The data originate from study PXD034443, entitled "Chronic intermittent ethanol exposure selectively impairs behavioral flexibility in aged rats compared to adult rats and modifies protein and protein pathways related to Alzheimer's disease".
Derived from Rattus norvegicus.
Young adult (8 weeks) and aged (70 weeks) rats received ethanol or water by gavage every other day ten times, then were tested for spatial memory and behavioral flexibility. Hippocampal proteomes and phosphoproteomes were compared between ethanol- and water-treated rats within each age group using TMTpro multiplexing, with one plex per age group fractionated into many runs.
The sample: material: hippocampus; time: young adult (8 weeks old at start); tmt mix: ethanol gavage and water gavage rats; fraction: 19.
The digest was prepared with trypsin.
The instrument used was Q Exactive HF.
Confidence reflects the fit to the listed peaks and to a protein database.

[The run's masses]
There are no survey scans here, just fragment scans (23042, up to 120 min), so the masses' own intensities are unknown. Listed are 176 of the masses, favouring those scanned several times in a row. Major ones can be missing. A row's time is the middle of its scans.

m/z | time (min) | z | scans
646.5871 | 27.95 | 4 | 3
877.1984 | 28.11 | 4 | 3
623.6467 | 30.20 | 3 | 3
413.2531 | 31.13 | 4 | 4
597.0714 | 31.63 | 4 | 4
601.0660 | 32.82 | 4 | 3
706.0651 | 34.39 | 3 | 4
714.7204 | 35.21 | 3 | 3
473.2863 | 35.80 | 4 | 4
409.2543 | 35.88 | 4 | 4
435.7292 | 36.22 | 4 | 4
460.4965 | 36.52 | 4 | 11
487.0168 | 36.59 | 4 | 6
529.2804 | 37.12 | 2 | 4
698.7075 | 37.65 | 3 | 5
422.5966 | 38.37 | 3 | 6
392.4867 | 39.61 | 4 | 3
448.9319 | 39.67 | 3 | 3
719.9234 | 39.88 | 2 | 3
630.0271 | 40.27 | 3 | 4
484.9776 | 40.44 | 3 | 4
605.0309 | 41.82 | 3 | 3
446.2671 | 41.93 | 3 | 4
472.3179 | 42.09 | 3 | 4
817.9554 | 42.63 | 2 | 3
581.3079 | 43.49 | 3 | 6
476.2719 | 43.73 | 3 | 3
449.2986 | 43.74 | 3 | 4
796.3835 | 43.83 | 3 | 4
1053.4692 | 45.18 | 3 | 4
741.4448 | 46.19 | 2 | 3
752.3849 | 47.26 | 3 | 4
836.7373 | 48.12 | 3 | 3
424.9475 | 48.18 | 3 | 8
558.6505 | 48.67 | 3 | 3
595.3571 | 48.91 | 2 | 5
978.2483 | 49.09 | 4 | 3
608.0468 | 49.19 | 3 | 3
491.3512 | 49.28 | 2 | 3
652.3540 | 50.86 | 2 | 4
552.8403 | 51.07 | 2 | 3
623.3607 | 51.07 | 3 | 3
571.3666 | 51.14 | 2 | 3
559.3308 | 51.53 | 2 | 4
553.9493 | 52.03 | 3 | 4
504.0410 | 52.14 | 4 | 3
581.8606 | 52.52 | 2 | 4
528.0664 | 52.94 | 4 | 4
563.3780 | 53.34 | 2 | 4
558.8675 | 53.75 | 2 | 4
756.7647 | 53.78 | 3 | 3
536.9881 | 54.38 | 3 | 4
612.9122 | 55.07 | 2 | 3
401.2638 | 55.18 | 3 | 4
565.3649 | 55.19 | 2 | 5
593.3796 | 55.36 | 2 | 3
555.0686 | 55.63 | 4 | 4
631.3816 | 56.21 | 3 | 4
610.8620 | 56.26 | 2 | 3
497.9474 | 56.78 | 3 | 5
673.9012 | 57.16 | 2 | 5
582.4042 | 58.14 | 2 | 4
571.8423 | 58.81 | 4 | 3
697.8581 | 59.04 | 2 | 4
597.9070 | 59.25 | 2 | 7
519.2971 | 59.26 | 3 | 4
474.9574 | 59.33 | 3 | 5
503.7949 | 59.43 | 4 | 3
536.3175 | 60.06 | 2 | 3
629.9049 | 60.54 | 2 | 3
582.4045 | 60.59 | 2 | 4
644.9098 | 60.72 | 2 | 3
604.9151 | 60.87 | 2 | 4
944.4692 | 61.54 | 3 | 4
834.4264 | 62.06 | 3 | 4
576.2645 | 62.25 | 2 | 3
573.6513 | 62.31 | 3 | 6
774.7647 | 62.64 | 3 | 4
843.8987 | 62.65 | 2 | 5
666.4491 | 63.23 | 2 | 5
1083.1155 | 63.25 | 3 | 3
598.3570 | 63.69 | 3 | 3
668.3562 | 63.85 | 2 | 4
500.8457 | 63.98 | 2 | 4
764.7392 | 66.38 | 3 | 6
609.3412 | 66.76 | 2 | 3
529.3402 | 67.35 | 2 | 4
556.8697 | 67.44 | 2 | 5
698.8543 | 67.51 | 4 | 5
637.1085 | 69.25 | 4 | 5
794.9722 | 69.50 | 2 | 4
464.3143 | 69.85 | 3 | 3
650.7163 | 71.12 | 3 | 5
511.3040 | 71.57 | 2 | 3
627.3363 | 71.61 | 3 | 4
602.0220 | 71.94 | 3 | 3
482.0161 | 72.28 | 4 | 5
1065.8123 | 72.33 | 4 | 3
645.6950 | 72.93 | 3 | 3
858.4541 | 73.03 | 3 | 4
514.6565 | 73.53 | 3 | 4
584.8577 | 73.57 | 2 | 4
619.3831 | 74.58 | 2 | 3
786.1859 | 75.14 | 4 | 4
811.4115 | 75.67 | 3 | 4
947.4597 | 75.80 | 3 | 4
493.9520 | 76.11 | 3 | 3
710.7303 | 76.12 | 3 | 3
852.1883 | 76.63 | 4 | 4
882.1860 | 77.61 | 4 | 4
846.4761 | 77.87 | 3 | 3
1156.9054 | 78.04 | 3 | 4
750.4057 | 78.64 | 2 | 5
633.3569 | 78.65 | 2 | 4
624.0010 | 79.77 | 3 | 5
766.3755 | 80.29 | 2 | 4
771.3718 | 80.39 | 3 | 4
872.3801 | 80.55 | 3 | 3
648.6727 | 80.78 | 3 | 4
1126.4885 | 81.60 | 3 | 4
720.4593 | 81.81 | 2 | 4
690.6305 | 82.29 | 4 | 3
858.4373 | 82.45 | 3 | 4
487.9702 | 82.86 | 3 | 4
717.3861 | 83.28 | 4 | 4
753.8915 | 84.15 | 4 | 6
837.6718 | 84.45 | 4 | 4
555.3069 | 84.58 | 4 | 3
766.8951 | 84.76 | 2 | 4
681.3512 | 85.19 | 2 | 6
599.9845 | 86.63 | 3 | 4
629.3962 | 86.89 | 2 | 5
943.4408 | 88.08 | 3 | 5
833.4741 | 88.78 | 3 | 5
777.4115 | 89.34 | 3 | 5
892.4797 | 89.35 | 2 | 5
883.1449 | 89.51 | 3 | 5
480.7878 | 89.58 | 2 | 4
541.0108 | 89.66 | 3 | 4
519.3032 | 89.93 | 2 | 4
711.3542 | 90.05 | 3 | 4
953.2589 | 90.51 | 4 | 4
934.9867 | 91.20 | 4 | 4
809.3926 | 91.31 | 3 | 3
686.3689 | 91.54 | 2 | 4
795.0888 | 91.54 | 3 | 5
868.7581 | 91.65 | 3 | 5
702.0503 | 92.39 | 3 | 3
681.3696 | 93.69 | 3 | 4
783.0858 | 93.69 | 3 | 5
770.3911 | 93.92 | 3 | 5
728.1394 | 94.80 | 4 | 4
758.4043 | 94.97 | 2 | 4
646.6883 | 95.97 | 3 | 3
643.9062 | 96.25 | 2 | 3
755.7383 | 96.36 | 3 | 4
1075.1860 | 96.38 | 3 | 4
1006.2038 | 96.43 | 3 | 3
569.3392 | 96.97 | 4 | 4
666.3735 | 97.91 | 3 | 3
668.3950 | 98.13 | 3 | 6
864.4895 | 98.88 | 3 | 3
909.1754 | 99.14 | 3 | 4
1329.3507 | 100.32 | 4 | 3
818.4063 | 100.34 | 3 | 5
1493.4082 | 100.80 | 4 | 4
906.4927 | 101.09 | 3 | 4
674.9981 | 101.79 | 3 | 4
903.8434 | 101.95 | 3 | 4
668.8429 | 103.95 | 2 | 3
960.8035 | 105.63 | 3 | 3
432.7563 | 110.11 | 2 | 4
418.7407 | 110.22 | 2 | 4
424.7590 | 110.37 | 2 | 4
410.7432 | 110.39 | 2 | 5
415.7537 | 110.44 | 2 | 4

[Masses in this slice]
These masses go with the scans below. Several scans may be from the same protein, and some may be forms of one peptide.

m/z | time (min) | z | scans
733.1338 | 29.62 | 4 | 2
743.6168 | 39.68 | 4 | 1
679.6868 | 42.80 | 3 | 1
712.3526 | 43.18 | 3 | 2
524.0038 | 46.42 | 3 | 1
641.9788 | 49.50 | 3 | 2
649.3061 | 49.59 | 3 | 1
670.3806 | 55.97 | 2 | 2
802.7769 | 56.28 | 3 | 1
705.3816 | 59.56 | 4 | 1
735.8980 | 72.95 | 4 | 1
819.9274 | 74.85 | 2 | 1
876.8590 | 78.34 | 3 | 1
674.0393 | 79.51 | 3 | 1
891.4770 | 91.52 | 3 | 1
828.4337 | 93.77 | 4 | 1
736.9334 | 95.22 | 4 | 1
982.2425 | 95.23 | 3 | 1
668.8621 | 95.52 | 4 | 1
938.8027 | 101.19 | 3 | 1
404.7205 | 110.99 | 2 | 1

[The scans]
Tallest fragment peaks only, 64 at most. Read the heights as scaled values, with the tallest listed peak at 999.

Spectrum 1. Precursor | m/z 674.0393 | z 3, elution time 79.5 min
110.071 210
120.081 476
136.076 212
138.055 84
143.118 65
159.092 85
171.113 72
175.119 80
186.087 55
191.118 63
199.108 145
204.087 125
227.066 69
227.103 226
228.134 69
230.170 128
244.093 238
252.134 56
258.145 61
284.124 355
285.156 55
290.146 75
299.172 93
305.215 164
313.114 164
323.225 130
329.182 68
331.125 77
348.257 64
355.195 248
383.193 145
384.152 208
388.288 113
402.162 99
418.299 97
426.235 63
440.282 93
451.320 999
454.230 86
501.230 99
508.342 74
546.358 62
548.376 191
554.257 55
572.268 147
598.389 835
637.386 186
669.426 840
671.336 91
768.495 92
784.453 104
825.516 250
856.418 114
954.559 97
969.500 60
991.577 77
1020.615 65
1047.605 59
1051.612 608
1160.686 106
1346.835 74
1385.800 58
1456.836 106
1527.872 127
Likeliest peptide: DQSAVAVQGLPEGVAFK[TMTpro]
Chance of being right: 99%
Protein: General transcription factor II-I (Gtf2i, Q5U2Y1)
Annotation: 451.320 y1, 669.426 y3, 598.389 y2, 1051.612 y7, 120.081 F immonium, 284.124 int(PEG), 825.516 y5, 244.093 b2, 227.103 int(PE), 384.152 b4-18, 305.215 tag ion, 313.114 b3-18, 572.268 b6, 383.193 int(PEGV), 199.108 int(PE-28), 856.418 b9, 501.230 b5, 402.162 b4, 954.559 y6, 299.172 int(AVQ), 768.495 y4, 671.336 b7, 454.230 int(PEGVA), 331.125 b3, 171.113 int(AV), 227.066 b2-17, 228.134 int(VQ), 329.182 int(SAVA), 143.118 int(AV-28), 258.145 int(SAV), 969.500 b10, 285.156 int(VQG), 186.087 int(QG), 554.257 b6-18

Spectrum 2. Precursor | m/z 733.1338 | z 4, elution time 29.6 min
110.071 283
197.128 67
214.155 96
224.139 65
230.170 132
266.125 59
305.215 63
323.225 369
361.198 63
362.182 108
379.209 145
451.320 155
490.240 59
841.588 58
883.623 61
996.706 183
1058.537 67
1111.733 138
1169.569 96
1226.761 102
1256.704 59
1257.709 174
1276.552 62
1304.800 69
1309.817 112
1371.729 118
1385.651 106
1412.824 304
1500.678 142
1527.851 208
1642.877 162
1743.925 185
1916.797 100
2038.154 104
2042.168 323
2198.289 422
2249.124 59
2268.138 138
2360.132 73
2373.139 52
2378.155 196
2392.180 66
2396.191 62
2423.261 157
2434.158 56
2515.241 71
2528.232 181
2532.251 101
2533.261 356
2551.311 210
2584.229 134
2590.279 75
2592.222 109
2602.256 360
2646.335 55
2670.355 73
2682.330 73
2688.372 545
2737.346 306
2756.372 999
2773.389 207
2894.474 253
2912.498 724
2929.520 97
Likeliest peptide: [TMTpro]-QLHQSC[Carbamidomethyl]QTDDGEDDLK[TMTpro]K[TMTpro]
Chance of being right: 99%
Protein: COP9 signalosome complex subunit 2 (Cops2, P61203)
Annotation: 1412.824 y7, 110.071 H immonium, 1527.851 y8, 1743.925 y10, 996.706 y3, 1642.877 y9, 451.320 y1, 379.209 int(LHQ), 1500.678 b10-17, 1111.733 y4, 1385.651 b9-17, 1226.761 y5, 1916.797 b14-17, 2929.520 parent, 1169.569 b7-17, 1058.537 b6, 305.215 tag ion, 883.623 y2

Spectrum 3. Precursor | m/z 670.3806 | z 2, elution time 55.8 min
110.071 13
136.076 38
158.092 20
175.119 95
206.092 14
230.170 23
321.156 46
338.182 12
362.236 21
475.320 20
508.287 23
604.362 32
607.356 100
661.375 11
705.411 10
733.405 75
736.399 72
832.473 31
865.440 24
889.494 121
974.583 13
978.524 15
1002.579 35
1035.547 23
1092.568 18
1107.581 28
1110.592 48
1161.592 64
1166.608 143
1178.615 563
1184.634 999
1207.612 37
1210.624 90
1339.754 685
Likeliest peptide: [TMTpro]-GIEEVGIYR
Chance of being right: 99%
Protein: Active breakpoint cluster region-related protein (Abr, A0A0G2JTR4)
Annotation: 1339.754 parent, 889.494 b6, 607.356 y5, 175.119 y1, 733.405 b4, 736.399 y6, 321.156 y2-17, 136.076 Y immonium, 1002.579 b7, 604.362 b3, 832.473 b5, 865.440 y7, 508.287 y4, 362.236 b1, 475.320 b2, 158.092 y1-17, 978.524 y8, 974.583 a7, 338.182 y2, 661.375 parent-18^2+, 705.411 a4

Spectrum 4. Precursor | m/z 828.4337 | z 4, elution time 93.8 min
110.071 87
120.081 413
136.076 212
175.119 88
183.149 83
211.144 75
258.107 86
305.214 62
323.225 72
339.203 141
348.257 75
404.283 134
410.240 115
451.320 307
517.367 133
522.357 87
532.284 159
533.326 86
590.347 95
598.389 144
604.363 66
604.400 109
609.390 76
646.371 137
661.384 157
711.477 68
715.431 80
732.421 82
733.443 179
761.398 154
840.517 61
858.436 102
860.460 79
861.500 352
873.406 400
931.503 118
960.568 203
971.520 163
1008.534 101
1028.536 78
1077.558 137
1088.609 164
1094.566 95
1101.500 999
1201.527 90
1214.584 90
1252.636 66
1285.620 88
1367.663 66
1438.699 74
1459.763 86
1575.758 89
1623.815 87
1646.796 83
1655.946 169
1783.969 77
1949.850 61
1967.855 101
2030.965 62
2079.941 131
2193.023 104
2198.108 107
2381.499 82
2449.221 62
Likeliest peptide: [TMTpro]-VLSEQVEGETTPLPLQALPMPEN[Deamidated]GAQTR
Chance of being right: 85%
Protein: peptidylprolyl isomerase (Fkbp15, A0A8I5ZXY2)
Annotation: 1101.500 y10, 873.406 y8, 861.500 b5, 960.568 b6, 733.443 b4, 532.284 y5, 339.203 int(PLQ), 404.283 b1, 517.367 b2, 410.240 int(PLQA), 604.400 b3, 1214.584 y11, 175.119 y1, 1285.620 y12, 1623.815 y15, 1459.763 b11-18, 715.431 b4-18, 305.214 tag ion

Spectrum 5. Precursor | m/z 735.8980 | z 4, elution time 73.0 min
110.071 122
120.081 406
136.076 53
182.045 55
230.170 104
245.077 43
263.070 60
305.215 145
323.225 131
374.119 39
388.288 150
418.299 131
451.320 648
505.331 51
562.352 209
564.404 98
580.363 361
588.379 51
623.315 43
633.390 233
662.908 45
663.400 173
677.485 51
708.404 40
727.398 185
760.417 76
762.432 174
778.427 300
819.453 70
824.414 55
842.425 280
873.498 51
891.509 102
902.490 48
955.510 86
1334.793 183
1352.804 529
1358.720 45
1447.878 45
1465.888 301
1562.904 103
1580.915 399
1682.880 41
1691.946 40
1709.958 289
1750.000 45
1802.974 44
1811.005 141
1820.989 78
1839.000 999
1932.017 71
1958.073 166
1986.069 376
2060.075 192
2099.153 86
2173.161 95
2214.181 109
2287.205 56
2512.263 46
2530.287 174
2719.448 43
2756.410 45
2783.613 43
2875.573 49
Likeliest peptide: [TMTpro]-ISGAEGTK[TMTpro]LDEEFLDM[Oxidation]EK[TMTpro]
Chance of being right: 99%
Protein: Endophilin-A3 (Sh3gl3, O35180)
Annotation: 1839.000 b12, 451.320 y1, 1352.804 b8, 120.081 F immonium, 1580.915 b10, 1986.069 b13, 580.363 y2, 1465.888 b9, 778.427 y4-64, 1709.958 b11, 842.425 y4, 633.390 b4, 562.352 b3, 727.398 y3, 1334.793 b8-18, 762.432 b5, 663.400 y3-64, 1958.073 a13, 305.215 tag ion, 1811.005 a12, 418.299 b1, 2214.181 b15, 1562.904 b10-18, 891.509 y5-64, 2099.153 b14, 955.510 y5, 1820.989 b12-18, 819.453 b6, 263.070 int(DM[Oxidation]), 824.414 y4-18, 505.331 b2, 902.490 b7-18, 1447.878 b9-18, 245.077 int(DE), 1691.946 b11-18, 374.119 int(DEE)

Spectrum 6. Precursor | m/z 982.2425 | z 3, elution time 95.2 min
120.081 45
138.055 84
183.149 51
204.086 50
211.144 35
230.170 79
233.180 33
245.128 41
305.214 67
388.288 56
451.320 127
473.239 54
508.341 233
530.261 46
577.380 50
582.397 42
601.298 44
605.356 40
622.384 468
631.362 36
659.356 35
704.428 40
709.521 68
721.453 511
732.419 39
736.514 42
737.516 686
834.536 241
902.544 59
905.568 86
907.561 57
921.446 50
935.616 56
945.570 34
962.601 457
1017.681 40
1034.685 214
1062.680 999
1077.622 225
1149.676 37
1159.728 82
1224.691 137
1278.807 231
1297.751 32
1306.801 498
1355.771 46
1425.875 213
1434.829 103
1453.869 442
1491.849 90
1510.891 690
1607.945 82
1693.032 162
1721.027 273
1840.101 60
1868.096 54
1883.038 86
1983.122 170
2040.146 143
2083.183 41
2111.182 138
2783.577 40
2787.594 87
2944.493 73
Likeliest peptide: [TMTpro]-K[TMTpro]PEVPFFGPLFDGAIVNGK[TMTpro]
Chance of being right: 99%
Protein: Ral GTPase-activating protein subunit alpha-1 (Ralgapa1, O55007)
Annotation: 1062.680 b4, 1510.891 b8, 737.516 b1, 721.453 y4, 1306.801 b6, 622.384 y3, 962.601 y7, 1453.869 b7, 1721.027 b10, 834.536 y5, 508.341 y2, 1278.807 a6, 1077.622 y8, 1034.685 a4, 1425.875 a7, 1983.122 b12, 1693.032 a10, 2040.146 b13, 2111.182 b14, 1224.691 y9, 451.320 y1, 1434.829 y11, 1491.849 y12, 905.568 y6, 1883.038 y15, 1159.728 b5, 1607.945 b9, 709.521 a1, 305.214 tag ion, 1840.101 a11, 935.616 a3, 473.239 int(EVPF), 1868.096 b11, 183.149 int(PL-28), 530.261 int(PLFDG), 120.081 F immonium, 601.298 int(PLFDGA), 2083.183 a14, 245.128 int(PF), 704.428 y4-17, 605.356 y3-17, 211.144 int(PL), 659.356 int(PFFGPL), 945.570 y7-17

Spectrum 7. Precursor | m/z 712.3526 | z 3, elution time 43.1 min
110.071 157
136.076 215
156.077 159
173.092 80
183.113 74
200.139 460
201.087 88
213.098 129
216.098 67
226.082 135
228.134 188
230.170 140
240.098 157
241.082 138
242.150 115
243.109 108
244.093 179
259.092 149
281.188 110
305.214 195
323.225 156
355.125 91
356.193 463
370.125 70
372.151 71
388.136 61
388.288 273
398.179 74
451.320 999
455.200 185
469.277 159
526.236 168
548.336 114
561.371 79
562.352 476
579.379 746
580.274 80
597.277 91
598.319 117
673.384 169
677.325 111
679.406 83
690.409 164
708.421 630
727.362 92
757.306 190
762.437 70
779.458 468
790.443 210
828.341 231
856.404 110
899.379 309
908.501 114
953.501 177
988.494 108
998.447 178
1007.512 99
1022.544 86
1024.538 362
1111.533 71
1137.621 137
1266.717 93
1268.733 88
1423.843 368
Likeliest peptide: NLQLEEEEQNEAEQK[TMTpro]
Chance of being right: 99%
Protein: Negative regulator of ubiquitin-like proteins 1 (Nub1, A0ABK0LZ87)
Annotation: 451.320 y1, 579.379 y2, 708.421 y3, 562.352 y2-17, 779.458 y4, 356.193 b3, 200.139 a2, 305.214 tag ion, 228.134 b2, 244.093 int(NE), 690.409 y3-18, 469.277 b4, 259.092 int(EE), 241.082 int(EE-18), 226.082 int(NE-18), 598.319 b5, 242.150 int(LQ), 908.501 y5, 856.404 b7, 243.109 int(QN), 727.362 b6, 201.087 int(EA), 1022.544 y6, 173.092 int(EA-28), 561.371 y2-18, 372.151 int(EQN), 762.437 y4-17, 370.125 int(EEE-18), 216.098 int(NE-28), 388.136 int(EEE)

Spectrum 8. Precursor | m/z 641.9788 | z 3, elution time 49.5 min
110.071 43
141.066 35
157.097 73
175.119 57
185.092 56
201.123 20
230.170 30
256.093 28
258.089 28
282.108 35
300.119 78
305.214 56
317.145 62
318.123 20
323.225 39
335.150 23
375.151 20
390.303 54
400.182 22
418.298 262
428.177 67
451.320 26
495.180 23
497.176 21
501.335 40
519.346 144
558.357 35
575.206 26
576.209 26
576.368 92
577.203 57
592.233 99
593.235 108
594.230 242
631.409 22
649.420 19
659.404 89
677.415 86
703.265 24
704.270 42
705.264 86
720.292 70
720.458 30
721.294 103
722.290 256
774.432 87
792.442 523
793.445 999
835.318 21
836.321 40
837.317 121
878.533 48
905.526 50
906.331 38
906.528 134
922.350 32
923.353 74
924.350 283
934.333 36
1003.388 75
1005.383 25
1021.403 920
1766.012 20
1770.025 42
Likeliest peptide: [TMTpro]-LTGTDIPSDQPC[Carbamidomethyl]C[Carbamidomethyl]R
Chance of being right: 99%
Protein: Endophilin-A3 (Sh3gl3, O35180)
Annotation: 792.442 b5, 418.298 b1, 519.346 b2, 592.233 y4, 576.368 b3, 659.404 b4-18, 774.432 b5-18, 677.415 b4, 300.119 int(PSD), 720.292 y5, 428.177 int(PSDQ), 175.119 y1, 305.214 tag ion, 390.303 a1, 905.526 b6, 501.335 b2-18, 282.108 int(PSD-18), 558.357 b3-18, 922.350 y7, 575.206 y4-17, 703.265 y5-17, 335.150 y2, 495.180 y3, 835.318 y6, 375.151 int(TGTD), 318.123 y2-17, 649.420 a4

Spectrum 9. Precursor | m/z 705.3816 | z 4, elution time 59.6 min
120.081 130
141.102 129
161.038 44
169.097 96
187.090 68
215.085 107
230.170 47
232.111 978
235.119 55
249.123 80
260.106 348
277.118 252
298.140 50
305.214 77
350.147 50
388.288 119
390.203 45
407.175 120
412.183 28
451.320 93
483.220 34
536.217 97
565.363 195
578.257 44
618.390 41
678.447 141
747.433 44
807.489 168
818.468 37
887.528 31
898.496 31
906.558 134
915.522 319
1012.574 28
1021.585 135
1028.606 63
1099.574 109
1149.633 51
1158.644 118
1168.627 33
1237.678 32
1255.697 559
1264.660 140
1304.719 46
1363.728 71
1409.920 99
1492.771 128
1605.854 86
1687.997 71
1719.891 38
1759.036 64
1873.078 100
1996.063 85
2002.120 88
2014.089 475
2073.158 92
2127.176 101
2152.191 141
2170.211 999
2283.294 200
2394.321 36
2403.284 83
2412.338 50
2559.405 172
Likeliest peptide: C[Carbamidomethyl]VFELPAENAK[TMTpro]PHDVEINK[TMTpro]
Chance of being right: 99%
Protein: Vesicle-associated membrane protein-associated protein B (Vapb, Q9Z269)
Annotation: 2170.211 y14, 232.111 a2, 1255.697 y8, 260.106 b2, 915.522 int(PAENAK[TMTpro]), 277.118 int(FE), 2283.294 y15, 565.363 y2, 2559.405 y17, 807.489 y4, 2152.191 y14-18, 678.447 y3, 1021.585 y6, 906.558 y5, 120.081 F immonium, 141.102 int(PA-28), 407.175 b3, 1158.644 y7, 1873.078 y11, 536.217 b4, 169.097 int(PA), 451.320 y1, 2073.158 y13, 2002.120 y12, 249.123 int(FE-28), 305.214 tag ion, 1687.997 y9, 1759.036 y10, 235.119 int(PH), 2412.338 y16, 298.140 int(PAE), 350.147 int(PHD), 390.203 int(FEL), 747.433 int(ENAK[TMTpro]), 578.257 int(PHDVE), 618.390 int(NAK[TMTpro]), 2394.321 y16-18, 483.220 int(PAENA), 1237.678 y8-18, 412.183 int(PAEN)

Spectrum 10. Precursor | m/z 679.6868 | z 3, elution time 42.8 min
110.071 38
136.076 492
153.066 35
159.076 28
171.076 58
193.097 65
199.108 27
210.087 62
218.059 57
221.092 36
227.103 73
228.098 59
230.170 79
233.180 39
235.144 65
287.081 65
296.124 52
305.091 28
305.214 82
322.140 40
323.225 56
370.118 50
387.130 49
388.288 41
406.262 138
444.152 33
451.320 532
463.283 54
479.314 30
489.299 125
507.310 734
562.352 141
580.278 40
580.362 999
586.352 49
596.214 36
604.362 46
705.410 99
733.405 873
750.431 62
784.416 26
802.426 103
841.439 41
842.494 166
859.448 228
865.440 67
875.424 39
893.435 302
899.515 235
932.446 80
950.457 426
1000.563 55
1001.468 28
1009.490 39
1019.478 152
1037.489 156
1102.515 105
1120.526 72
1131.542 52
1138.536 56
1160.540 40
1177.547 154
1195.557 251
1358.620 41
Likeliest peptide: [TMTpro]-TTPEC[Carbamidomethyl]GSTGYVEK[TMTpro]
Chance of being right: 99%
Protein: Protein JTB (Jtb, O88823)
Annotation: 580.362 y2, 733.405 b4, 507.310 b2, 451.320 y1, 136.076 Y immonium, 950.457 b6, 893.435 b5, 1195.557 b9, 899.515 y5, 842.494 y4, 1037.489 b7, 1177.547 b9-18, 1019.478 b7-18, 562.352 y2-18, 406.262 b1, 489.299 b2-18, 705.410 a4, 305.214 tag ion, 932.446 b6-18, 227.103 int(PE), 1120.526 b8-18, 865.440 a5, 287.081 int(C[Carbamidomethyl]GS-18), 193.097 int(GY-28), 218.059 int(C[Carbamidomethyl]G), 1138.536 b8, 1000.563 y6, 586.352 b3-18, 387.130 int(PEC[Carbamidomethyl]), 604.362 b3, 1358.620 b10, 322.140 int(TGY), 1009.490 a7, 875.424 b5-18, 221.092 int(GY), 444.152 int(PEC[Carbamidomethyl]G), 479.314 a2, 159.076 int(TG), 305.091 int(C[Carbamidomethyl]GS), 199.108 int(TP)

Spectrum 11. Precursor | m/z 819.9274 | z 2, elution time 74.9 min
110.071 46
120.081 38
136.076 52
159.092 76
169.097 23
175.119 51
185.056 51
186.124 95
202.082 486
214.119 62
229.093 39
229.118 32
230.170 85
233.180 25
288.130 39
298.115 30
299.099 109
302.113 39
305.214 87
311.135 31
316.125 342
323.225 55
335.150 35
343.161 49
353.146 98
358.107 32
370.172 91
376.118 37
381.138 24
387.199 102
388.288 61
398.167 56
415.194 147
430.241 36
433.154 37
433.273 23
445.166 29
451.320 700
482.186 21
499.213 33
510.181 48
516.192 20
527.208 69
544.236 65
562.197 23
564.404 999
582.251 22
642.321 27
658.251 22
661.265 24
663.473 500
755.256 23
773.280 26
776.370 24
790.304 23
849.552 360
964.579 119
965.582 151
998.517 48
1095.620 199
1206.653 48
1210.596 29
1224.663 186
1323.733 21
Likeliest peptide: SNNVEMDWVLK[TMTpro]
Chance of being right: 99%
Protein: Heterogeneous nuclear ribonucleoprotein H (Hnrnph1, Q8VHV7)
Annotation: 564.404 y2, 451.320 y1, 663.473 y3, 202.082 b2, 849.552 y4, 316.125 b3, 1095.620 y6, 1224.663 y7, 415.194 b4, 964.579 y5, 299.099 b3-17, 387.199 a4, 186.124 int(NV-28), 305.214 tag ion, 159.092 W immonium, 527.208 b5-17, 544.236 b5, 214.119 int(NV), 398.167 b4-17, 185.056 b2-17, 343.161 int(NVE), 1206.653 y7-18, 288.130 a3, 302.113 int(DW), 229.093 int(NN), 376.118 int(EMD), 433.154 int(MDW), 358.107 int(EMD-18), 229.118 int(VE), 298.115 b3-18, 773.280 b7-17, 790.304 b7, 562.197 int(EMDW), 658.251 b6-17, 1323.733 y8

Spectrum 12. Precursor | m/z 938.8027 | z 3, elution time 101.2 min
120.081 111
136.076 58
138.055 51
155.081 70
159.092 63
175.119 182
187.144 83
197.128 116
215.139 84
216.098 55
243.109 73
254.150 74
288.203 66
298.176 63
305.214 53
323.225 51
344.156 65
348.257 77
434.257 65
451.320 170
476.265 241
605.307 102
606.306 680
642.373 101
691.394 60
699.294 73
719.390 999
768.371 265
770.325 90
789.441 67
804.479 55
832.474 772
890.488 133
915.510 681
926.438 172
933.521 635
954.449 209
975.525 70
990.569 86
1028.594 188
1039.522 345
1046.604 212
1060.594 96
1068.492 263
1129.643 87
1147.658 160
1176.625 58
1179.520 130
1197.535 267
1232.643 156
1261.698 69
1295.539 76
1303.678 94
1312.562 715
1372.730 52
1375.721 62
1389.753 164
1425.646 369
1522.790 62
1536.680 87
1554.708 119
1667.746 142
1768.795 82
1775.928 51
Likeliest peptide: [TMTpro]-EGDIITLTNQIDENWYEGMLR
Chance of being right: 99%
Protein: Endophilin-A3 (Sh3gl3, O35180)
Annotation: 719.390 b4, 832.474 b5, 1312.562 y10, 915.510 b6-18, 606.306 b3, 933.521 b6, 1425.646 y11, 1197.535 y9, 768.371 y6, 1068.492 y8, 476.265 y4, 1046.604 b7, 954.449 y7, 1028.594 b7-18, 175.119 y1, 1389.753 b10, 1147.658 b8, 1667.746 y13, 1179.520 y9-18, 197.128 int(IT-18), 605.307 y5, 1536.680 y12-17, 1129.643 b8-18, 215.139 int(IT), 187.144 int(IT-28), 1768.795 y14, 1295.539 y10-17, 243.109 int(NQ), 1261.698 b9, 288.203 y2, 344.156 int(TNQ), 434.257 b1, 159.092 W immonium, 691.394 a4, 136.076 Y immonium, 804.479 a5, 216.098 int(TN), 305.214 tag ion, 1372.730 b10-17

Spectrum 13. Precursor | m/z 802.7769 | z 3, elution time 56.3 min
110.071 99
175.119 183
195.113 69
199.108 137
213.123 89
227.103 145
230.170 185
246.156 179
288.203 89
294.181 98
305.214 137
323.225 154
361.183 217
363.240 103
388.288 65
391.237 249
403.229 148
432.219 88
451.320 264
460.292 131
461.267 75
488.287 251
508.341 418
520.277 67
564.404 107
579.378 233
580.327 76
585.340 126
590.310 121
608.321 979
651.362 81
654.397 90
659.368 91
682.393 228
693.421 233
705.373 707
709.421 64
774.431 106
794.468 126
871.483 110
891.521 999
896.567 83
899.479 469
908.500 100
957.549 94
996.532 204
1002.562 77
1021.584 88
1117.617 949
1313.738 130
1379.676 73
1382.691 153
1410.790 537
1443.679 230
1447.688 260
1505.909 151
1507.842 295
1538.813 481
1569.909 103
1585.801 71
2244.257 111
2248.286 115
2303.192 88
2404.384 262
Likeliest peptide: [TMTpro]-SSEPPPPPPVPEPTNAGK[TMTpro]
Chance of being right: 99%
Protein: General transcription factor II-I (Gtf2i, Q5U2Y1)
Annotation: 891.521 y6, 608.321 b3, 1117.617 y8, 705.373 b4, 1410.790 y11, 899.479 b6, 508.341 y2, 1507.842 y12, 451.320 y1, 488.287 int(PPPPV), 391.237 int(PPPV), 579.378 y3, 693.421 y4, 996.532 b7, 227.103 int(EP), 305.214 tag ion, 199.108 int(PT), 1313.738 y10, 585.340 int(PPPPPV), 794.468 y5, 590.310 b3-18, 871.483 a6, 294.181 int(PPV), 1002.562 y7-18, 580.327 a3, 461.267 b2-18, 195.113 int(PP), 520.277 int(PPVPE)

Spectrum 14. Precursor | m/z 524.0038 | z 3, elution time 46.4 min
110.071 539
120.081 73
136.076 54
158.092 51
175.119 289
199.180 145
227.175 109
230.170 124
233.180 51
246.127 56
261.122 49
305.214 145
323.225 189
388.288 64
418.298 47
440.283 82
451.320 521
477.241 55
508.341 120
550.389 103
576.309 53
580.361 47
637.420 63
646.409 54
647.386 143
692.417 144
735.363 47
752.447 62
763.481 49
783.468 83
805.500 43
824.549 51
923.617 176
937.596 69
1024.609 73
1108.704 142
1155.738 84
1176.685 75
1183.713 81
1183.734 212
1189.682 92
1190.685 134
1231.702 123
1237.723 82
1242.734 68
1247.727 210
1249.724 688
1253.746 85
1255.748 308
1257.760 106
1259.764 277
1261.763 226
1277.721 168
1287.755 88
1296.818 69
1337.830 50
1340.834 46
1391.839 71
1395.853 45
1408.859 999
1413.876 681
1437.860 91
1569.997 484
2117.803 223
Likeliest peptide: [TMTpro]-SK[TMTpro]VPYIVR
Chance of being right: 70%
Protein: Active breakpoint cluster region-related protein (Abr, A0A0G2JTR4) (or a close relative), if the peptide is right
Annotation: 1569.997 parent, 175.119 y1, 1183.734 b5, 923.617 b3, 305.214 tag ion, 647.386 y5, 1155.738 a5, 1296.818 b6, 136.076 Y immonium, 158.092 y1-17, 824.549 b2

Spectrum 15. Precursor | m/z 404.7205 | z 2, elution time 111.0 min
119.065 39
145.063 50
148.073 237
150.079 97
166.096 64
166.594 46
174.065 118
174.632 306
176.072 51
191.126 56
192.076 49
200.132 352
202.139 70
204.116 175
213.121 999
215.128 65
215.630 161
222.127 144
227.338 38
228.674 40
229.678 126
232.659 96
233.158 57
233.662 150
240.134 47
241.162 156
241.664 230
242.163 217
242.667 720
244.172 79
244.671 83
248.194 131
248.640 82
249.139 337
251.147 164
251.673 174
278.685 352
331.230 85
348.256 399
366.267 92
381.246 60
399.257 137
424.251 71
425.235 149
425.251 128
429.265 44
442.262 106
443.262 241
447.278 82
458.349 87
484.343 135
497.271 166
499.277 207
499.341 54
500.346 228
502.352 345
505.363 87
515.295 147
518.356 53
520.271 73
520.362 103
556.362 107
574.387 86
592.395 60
Likeliest peptide: no confident match

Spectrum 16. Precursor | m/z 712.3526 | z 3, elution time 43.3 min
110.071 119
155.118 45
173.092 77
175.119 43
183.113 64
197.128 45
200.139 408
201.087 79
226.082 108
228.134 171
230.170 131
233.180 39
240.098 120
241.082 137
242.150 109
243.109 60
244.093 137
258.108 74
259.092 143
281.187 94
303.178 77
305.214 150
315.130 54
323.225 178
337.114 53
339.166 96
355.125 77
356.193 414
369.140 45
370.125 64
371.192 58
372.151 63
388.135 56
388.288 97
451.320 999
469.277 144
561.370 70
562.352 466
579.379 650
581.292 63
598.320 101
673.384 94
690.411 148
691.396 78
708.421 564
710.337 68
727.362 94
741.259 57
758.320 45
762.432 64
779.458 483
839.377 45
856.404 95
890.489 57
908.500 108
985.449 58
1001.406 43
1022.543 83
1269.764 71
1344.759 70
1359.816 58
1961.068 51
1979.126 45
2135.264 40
The same precursor as scan 7 and at about the same time. Recurring here: that scan's b6, b7, y1, y2, y3, y4, y5 and y6.
Likeliest peptide: NLQLEEEEQNEAEQK[TMTpro]
Chance of being right: 99%
Protein: Negative regulator of ubiquitin-like proteins 1 (Nub1, A0ABK0LZ87)
Annotation: 451.320 y1, 579.379 y2, 708.421 y3, 779.458 y4, 562.352 y2-17, 356.193 b3, 200.139 a2, 228.134 b2, 305.214 tag ion, 690.411 y3-18, 469.277 b4, 259.092 int(EE), 241.082 int(EE-18), 244.093 int(NE), 240.098 int(EQ-18), 242.150 int(LQ), 908.500 y5, 226.082 int(NE-18), 598.320 b5, 339.166 b3-17, 856.404 b7, 727.362 b6, 1022.543 y6, 201.087 int(EA), 691.396 y3-17, 173.092 int(EA-28), 258.108 int(EQ), 561.370 y2-18, 710.337 b6-17, 370.125 int(EEE-18), 762.432 y4-17, 581.292 b5-17, 372.151 int(EQN), 243.109 int(QN), 371.192 int(QLE), 985.449 b8, 890.489 y5-18, 388.135 int(EEE), 315.130 int(NEA), 839.377 b7-17

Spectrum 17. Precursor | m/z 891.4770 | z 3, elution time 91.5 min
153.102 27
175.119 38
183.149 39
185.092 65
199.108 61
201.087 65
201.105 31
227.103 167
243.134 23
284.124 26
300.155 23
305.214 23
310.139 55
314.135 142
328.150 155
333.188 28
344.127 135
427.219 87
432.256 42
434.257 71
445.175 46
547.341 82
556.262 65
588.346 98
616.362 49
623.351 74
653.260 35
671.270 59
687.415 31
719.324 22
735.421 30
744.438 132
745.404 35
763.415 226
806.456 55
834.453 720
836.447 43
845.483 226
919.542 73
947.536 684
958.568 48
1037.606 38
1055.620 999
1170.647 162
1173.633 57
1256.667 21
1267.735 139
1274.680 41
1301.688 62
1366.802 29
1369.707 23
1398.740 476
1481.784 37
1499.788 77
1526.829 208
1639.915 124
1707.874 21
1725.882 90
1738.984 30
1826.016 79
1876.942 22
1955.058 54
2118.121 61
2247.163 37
Likeliest peptide: [TMTpro]-ELSEALPETPMDPITGVGVVASR
Chance of being right: 99%
Protein: Multivesicular body subunit 12B (Mvb12b, A0A8I6ABB8)
Annotation: 1055.620 y11, 834.453 b5, 947.536 b6, 1398.740 y14, 763.415 b4, 845.483 y9, 227.103 int(PE), 1170.647 y12, 328.150 int(PET), 344.127 int(PMD), 744.438 y8, 588.346 y6, 1725.882 y17, 427.219 int(DPIT), 547.341 b2, 1499.788 y15, 919.542 a6, 434.257 b1, 201.087 int(EA), 1301.688 y13, 199.108 int(TP), 671.270 int(PETPMD), 1173.633 b8, 806.456 a5, 310.139 int(PET-18), 616.362 b3-18, 958.568 y10, 445.175 int(TPMD), 432.256 y4, 1274.680 b9, 175.119 y1, 1037.606 y11-18, 1481.784 y15-18, 745.404 b4-18, 687.415 y7, 735.421 a4, 333.188 y3, 305.214 tag ion, 1256.667 b9-18, 1707.874 y17-18

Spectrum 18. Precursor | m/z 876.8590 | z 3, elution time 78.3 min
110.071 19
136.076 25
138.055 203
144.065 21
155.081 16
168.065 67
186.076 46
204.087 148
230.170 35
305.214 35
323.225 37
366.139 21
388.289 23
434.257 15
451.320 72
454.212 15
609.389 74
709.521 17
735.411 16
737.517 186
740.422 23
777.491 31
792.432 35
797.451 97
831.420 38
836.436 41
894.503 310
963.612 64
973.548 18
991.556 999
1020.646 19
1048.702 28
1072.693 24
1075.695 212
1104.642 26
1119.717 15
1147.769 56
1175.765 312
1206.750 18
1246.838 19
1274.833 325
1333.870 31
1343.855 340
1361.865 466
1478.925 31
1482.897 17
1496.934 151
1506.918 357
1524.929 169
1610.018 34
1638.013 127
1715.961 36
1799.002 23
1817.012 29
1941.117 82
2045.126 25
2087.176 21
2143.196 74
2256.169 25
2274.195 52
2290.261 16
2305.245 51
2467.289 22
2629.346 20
Likeliest peptide: [TMTpro]-K[TMTpro]PELVVSYLPPGMASK[TMTpro]
Chance of being right: 99%
Protein: General transcription factor II-I (Gtf2i, Q5U2Y1)
Annotation: 991.556 y7, 1361.865 b7, 1506.918 b8-18, 1343.855 b7-18, 1274.833 b6, 1175.765 b5, 894.503 y6, 737.517 b1, 1524.929 b8, 1496.934 a8, 1638.013 b9, 797.451 y5, 609.389 y3, 451.320 y1, 963.612 b3, 1147.769 a5, 305.214 tag ion, 1610.018 a9, 1333.870 a7, 1104.642 y8, 136.076 Y immonium, 1246.838 a6, 973.548 y7-18, 709.521 a1, 155.081 int(PG), 454.212 int(PPGMA)

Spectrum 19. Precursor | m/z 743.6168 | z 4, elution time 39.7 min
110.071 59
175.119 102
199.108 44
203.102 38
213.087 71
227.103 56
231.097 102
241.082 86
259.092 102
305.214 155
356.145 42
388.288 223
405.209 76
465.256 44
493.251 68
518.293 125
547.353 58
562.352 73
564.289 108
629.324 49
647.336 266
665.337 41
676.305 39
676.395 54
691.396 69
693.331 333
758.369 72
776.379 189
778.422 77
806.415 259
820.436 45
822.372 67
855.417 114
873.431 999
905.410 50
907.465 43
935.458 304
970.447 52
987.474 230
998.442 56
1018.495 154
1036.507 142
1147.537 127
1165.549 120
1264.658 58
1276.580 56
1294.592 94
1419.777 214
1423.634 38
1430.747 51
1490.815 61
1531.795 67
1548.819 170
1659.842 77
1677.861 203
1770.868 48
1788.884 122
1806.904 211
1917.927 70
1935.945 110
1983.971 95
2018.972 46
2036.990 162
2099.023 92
Likeliest peptide: LNQHAELETEEEEK[TMTpro]NPEELTER
Chance of being right: 99%
Protein: G protein-activated inward rectifier potassium channel 2 (Kcnj6, P48550)
Annotation: 873.431 y7, 693.331 b6, 935.458 b8, 647.336 y5, 806.415 b7, 987.474 y8, 1419.777 y9, 1806.904 y12, 1677.861 y11, 776.379 y6, 1548.819 y10, 2036.990 y14, 305.214 tag ion, 1018.495 b9-18, 1036.507 b9, 1147.537 b10-18, 518.293 y4, 1788.884 y12-18, 1165.549 b10, 855.417 y7-18, 1935.945 y13, 564.289 b5, 231.097 int(ET), 175.119 y1, 259.092 int(EE), 1294.592 b11, 2099.023 b15, 241.082 int(EE-18), 778.422 a7, 1659.842 y11-18, 405.209 y3, 562.352 int(EK[TMTpro]), 758.369 y6-18, 213.087 int(ET-18), 1917.927 y13-18, 691.396 int(EEK[TMTpro]), 493.251 b4, 1531.795 y10-17, 110.071 H immonium, 547.353 int(K[TMTpro]N), 227.103 int(PE), 1276.580 b11-18, 676.395 int(EK[TMTpro]N), 970.447 y8-17, 629.324 y5-18, 2018.972 y14-18, 820.436 int(EEEK[TMTpro]), 199.108 int(PE-28), 465.256 a4, 907.465 a8, 356.145 int(PEE), 665.337 a6, 676.305 b6-17, 1423.634 b12, 203.102 int(ET-28)

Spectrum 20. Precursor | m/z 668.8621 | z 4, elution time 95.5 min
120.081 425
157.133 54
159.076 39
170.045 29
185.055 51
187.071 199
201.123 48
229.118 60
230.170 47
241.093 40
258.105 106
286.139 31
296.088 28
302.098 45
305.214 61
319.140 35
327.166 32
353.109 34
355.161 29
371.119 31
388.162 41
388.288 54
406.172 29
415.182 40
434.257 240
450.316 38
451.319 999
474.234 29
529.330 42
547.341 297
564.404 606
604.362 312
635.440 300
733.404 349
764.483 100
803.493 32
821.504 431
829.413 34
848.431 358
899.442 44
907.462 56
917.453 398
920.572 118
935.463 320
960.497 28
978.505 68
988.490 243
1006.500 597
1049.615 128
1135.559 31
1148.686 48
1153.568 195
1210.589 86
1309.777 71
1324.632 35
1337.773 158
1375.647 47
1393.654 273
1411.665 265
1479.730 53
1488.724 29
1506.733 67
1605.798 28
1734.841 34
Likeliest peptide: [TMTpro]-ELGEDSAFGNSLVEVGEALK[TMTpro]
Chance of being right: 99%
Protein: Endophilin-A3 (Sh3gl3, O35180)
Annotation: 451.319 y1, 564.404 y2, 1006.500 b7, 821.504 y5, 120.081 F immonium, 917.453 b6-18, 848.431 b5, 733.404 b4, 935.463 b6, 604.362 b3, 635.440 y3, 547.341 b2, 1393.654 b11-18, 1411.665 b11, 988.490 b7-18, 434.257 b1, 187.071 int(GE), 1153.568 b8, 1049.615 y7, 920.572 y6, 764.483 y4, 1210.589 b9, 978.505 a7, 1506.733 b12-18, 305.214 tag ion, 229.118 int(VE), 907.462 a6, 1148.686 y8, 201.123 int(SL), 302.098 int(GED), 529.330 b2-18, 415.182 int(LGED), 159.076 int(SA), 1324.632 b10, 319.140 int(FGN), 1734.841 b14-18, 803.493 y5-18, 1135.559 b8-18, 286.139 int(EVG), 406.172 int(FGNS), 1605.798 b13-18

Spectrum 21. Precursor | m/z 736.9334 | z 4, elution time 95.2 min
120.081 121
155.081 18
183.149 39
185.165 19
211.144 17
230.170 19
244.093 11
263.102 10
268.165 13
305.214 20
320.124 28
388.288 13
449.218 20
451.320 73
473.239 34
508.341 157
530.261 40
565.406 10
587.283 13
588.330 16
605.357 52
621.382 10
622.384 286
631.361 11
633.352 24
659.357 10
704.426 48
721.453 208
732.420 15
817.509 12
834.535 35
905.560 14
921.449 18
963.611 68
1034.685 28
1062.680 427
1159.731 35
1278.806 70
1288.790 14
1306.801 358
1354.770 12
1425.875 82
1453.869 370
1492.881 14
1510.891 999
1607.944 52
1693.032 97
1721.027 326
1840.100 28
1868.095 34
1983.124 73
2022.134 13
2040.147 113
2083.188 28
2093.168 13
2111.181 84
The same neutral mass as scan 6, in a different charge state and at about the same time. Recurring here: scan 6's b12, b13, b14, y1, y2, y3, y4 and y5.
Likeliest peptide: [TMTpro]-K[TMTpro]PEVPFFGPLFDGAIVNGK[TMTpro]
Chance of being right: 99%
Protein: Ral GTPase-activating protein subunit alpha-1 (Ralgapa1, O55007)
Annotation: 1510.891 b8, 1062.680 b4, 1453.869 b7, 1306.801 b6, 1721.027 b10, 622.384 y3, 721.453 y4, 508.341 y2, 120.081 F immonium, 2040.147 b13, 1693.032 a10, 2111.181 b14, 1425.875 a7, 451.320 y1, 1983.124 b12, 1278.806 a6, 963.611 b3, 1607.944 b9, 605.357 y3-17, 704.426 y4-17, 530.261 int(PLFDG), 183.149 int(PL-28), 834.535 y5, 1159.731 b5, 1868.095 b11, 473.239 int(EVPF), 2083.188 a14, 320.124 int(FDG), 1840.100 a11, 1034.685 a4, 449.218 int(PFFG), 305.214 tag ion, 155.081 int(GP), 211.144 int(PL), 1288.790 b6-18, 1492.881 b8-18, 268.165 int(GPL), 2093.168 b14-18, 2022.134 b13-18, 817.509 y5-17, 244.093 int(DGA), 659.357 int(PFFGPL), 263.102 int(FD)

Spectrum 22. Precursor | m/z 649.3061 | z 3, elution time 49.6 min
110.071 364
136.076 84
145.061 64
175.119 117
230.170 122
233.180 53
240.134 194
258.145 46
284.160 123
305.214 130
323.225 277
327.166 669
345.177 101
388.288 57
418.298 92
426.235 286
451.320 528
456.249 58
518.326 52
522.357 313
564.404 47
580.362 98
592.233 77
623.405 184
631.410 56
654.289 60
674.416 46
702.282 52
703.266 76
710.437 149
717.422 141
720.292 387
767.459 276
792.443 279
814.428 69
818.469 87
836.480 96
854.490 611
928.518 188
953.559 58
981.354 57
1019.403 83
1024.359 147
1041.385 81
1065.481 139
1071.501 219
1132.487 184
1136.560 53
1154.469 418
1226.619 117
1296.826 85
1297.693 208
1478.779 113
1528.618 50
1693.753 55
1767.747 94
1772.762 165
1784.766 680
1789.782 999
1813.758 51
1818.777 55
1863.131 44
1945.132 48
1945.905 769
Likeliest peptide: [TMTpro]-LTGTDIPSDQPC[Carbamidomethyl]C[Carbamidomethyl]R with a sodium ion in place of a proton (+21.982 Da); the site is not settled
Chance of being right: 40%
Protein: Endophilin-A3 (Sh3gl3, O35180), if the peptide is right
Annotation: 1945.905 parent, 1154.469 y9, 720.292 y5, 792.443 b5, 1024.359 y8-17, 305.214 tag ion, 1226.619 b9, 175.119 y1, 418.298 b1, 1041.385 y8, 592.233 y4, 703.266 y5-17, 1528.618 y13

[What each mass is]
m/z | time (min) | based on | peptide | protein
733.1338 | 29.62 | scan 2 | [TMTpro]-QLHQSC[Carbamidomethyl]QTDDGEDDLK[TMTpro]K[TMTpro] | Cops2
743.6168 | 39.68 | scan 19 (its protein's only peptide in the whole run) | LNQHAELETEEEEK[TMTpro]NPEELTER | Kcnj6 (rests on one peptide)
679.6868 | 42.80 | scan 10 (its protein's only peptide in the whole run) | [TMTpro]-TTPEC[Carbamidomethyl]GSTGYVEK[TMTpro] | Jtb (rests on one peptide)
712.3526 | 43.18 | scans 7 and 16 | NLQLEEEEQNEAEQK[TMTpro] | Nub1
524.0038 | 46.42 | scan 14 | [TMTpro]-SK[TMTpro]VPYIVR (uncertain) | Abr (or a close relative), if the peptide is right
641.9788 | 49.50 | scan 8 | [TMTpro]-LTGTDIPSDQPC[Carbamidomethyl]C[Carbamidomethyl]R | Sh3gl3
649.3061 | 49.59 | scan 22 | [TMTpro]-LTGTDIPSDQPC[Carbamidomethyl]C[Carbamidomethyl]R, carrying a sodium ion in place of a proton (+21.982 Da) at an undetermined site (only a guess) | Sh3gl3, if the peptide is right
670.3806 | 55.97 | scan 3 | [TMTpro]-GIEEVGIYR | Abr
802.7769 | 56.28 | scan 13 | [TMTpro]-SSEPPPPPPVPEPTNAGK[TMTpro] | Gtf2i
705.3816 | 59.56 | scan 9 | C[Carbamidomethyl]VFELPAENAK[TMTpro]PHDVEINK[TMTpro] | Vapb
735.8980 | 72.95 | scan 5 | [TMTpro]-ISGAEGTK[TMTpro]LDEEFLDM[Oxidation]EK[TMTpro] | Sh3gl3
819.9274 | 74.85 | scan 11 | SNNVEMDWVLK[TMTpro] | Hnrnph1
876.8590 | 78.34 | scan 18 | [TMTpro]-K[TMTpro]PELVVSYLPPGMASK[TMTpro] | Gtf2i
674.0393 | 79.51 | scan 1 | DQSAVAVQGLPEGVAFK[TMTpro] | Gtf2i
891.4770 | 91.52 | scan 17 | [TMTpro]-ELSEALPETPMDPITGVGVVASR | Mvb12b
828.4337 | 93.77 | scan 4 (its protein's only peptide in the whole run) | [TMTpro]-VLSEQVEGETTPLPLQALPMPEN[Deamidated]GAQTR | Fkbp15 (rests on one peptide)
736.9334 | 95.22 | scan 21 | [TMTpro]-K[TMTpro]PEVPFFGPLFDGAIVNGK[TMTpro] | Ralgapa1
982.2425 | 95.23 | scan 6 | [TMTpro]-K[TMTpro]PEVPFFGPLFDGAIVNGK[TMTpro] | Ralgapa1
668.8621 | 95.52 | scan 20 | [TMTpro]-ELGEDSAFGNSLVEVGEALK[TMTpro] | Sh3gl3
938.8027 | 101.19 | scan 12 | [TMTpro]-EGDIITLTNQIDENWYEGMLR | Sh3gl3
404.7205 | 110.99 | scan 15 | unlabelled | -

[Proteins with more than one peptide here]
- Scans 1, 13 and 18: 3 peptides of General transcription factor II-I (Gtf2i, Q5U2Y1). These scans cover residues 144-160, 307-324 and 626-641 of its 979 residues.
- Scans 5, 8, 12 and 20: 4 peptides of Endophilin-A3 (Sh3gl3, O35180). These scans cover residues 21-38, 103-122, 278-291 and 308-328 of its 347 residues. Scan 22 may belong here too.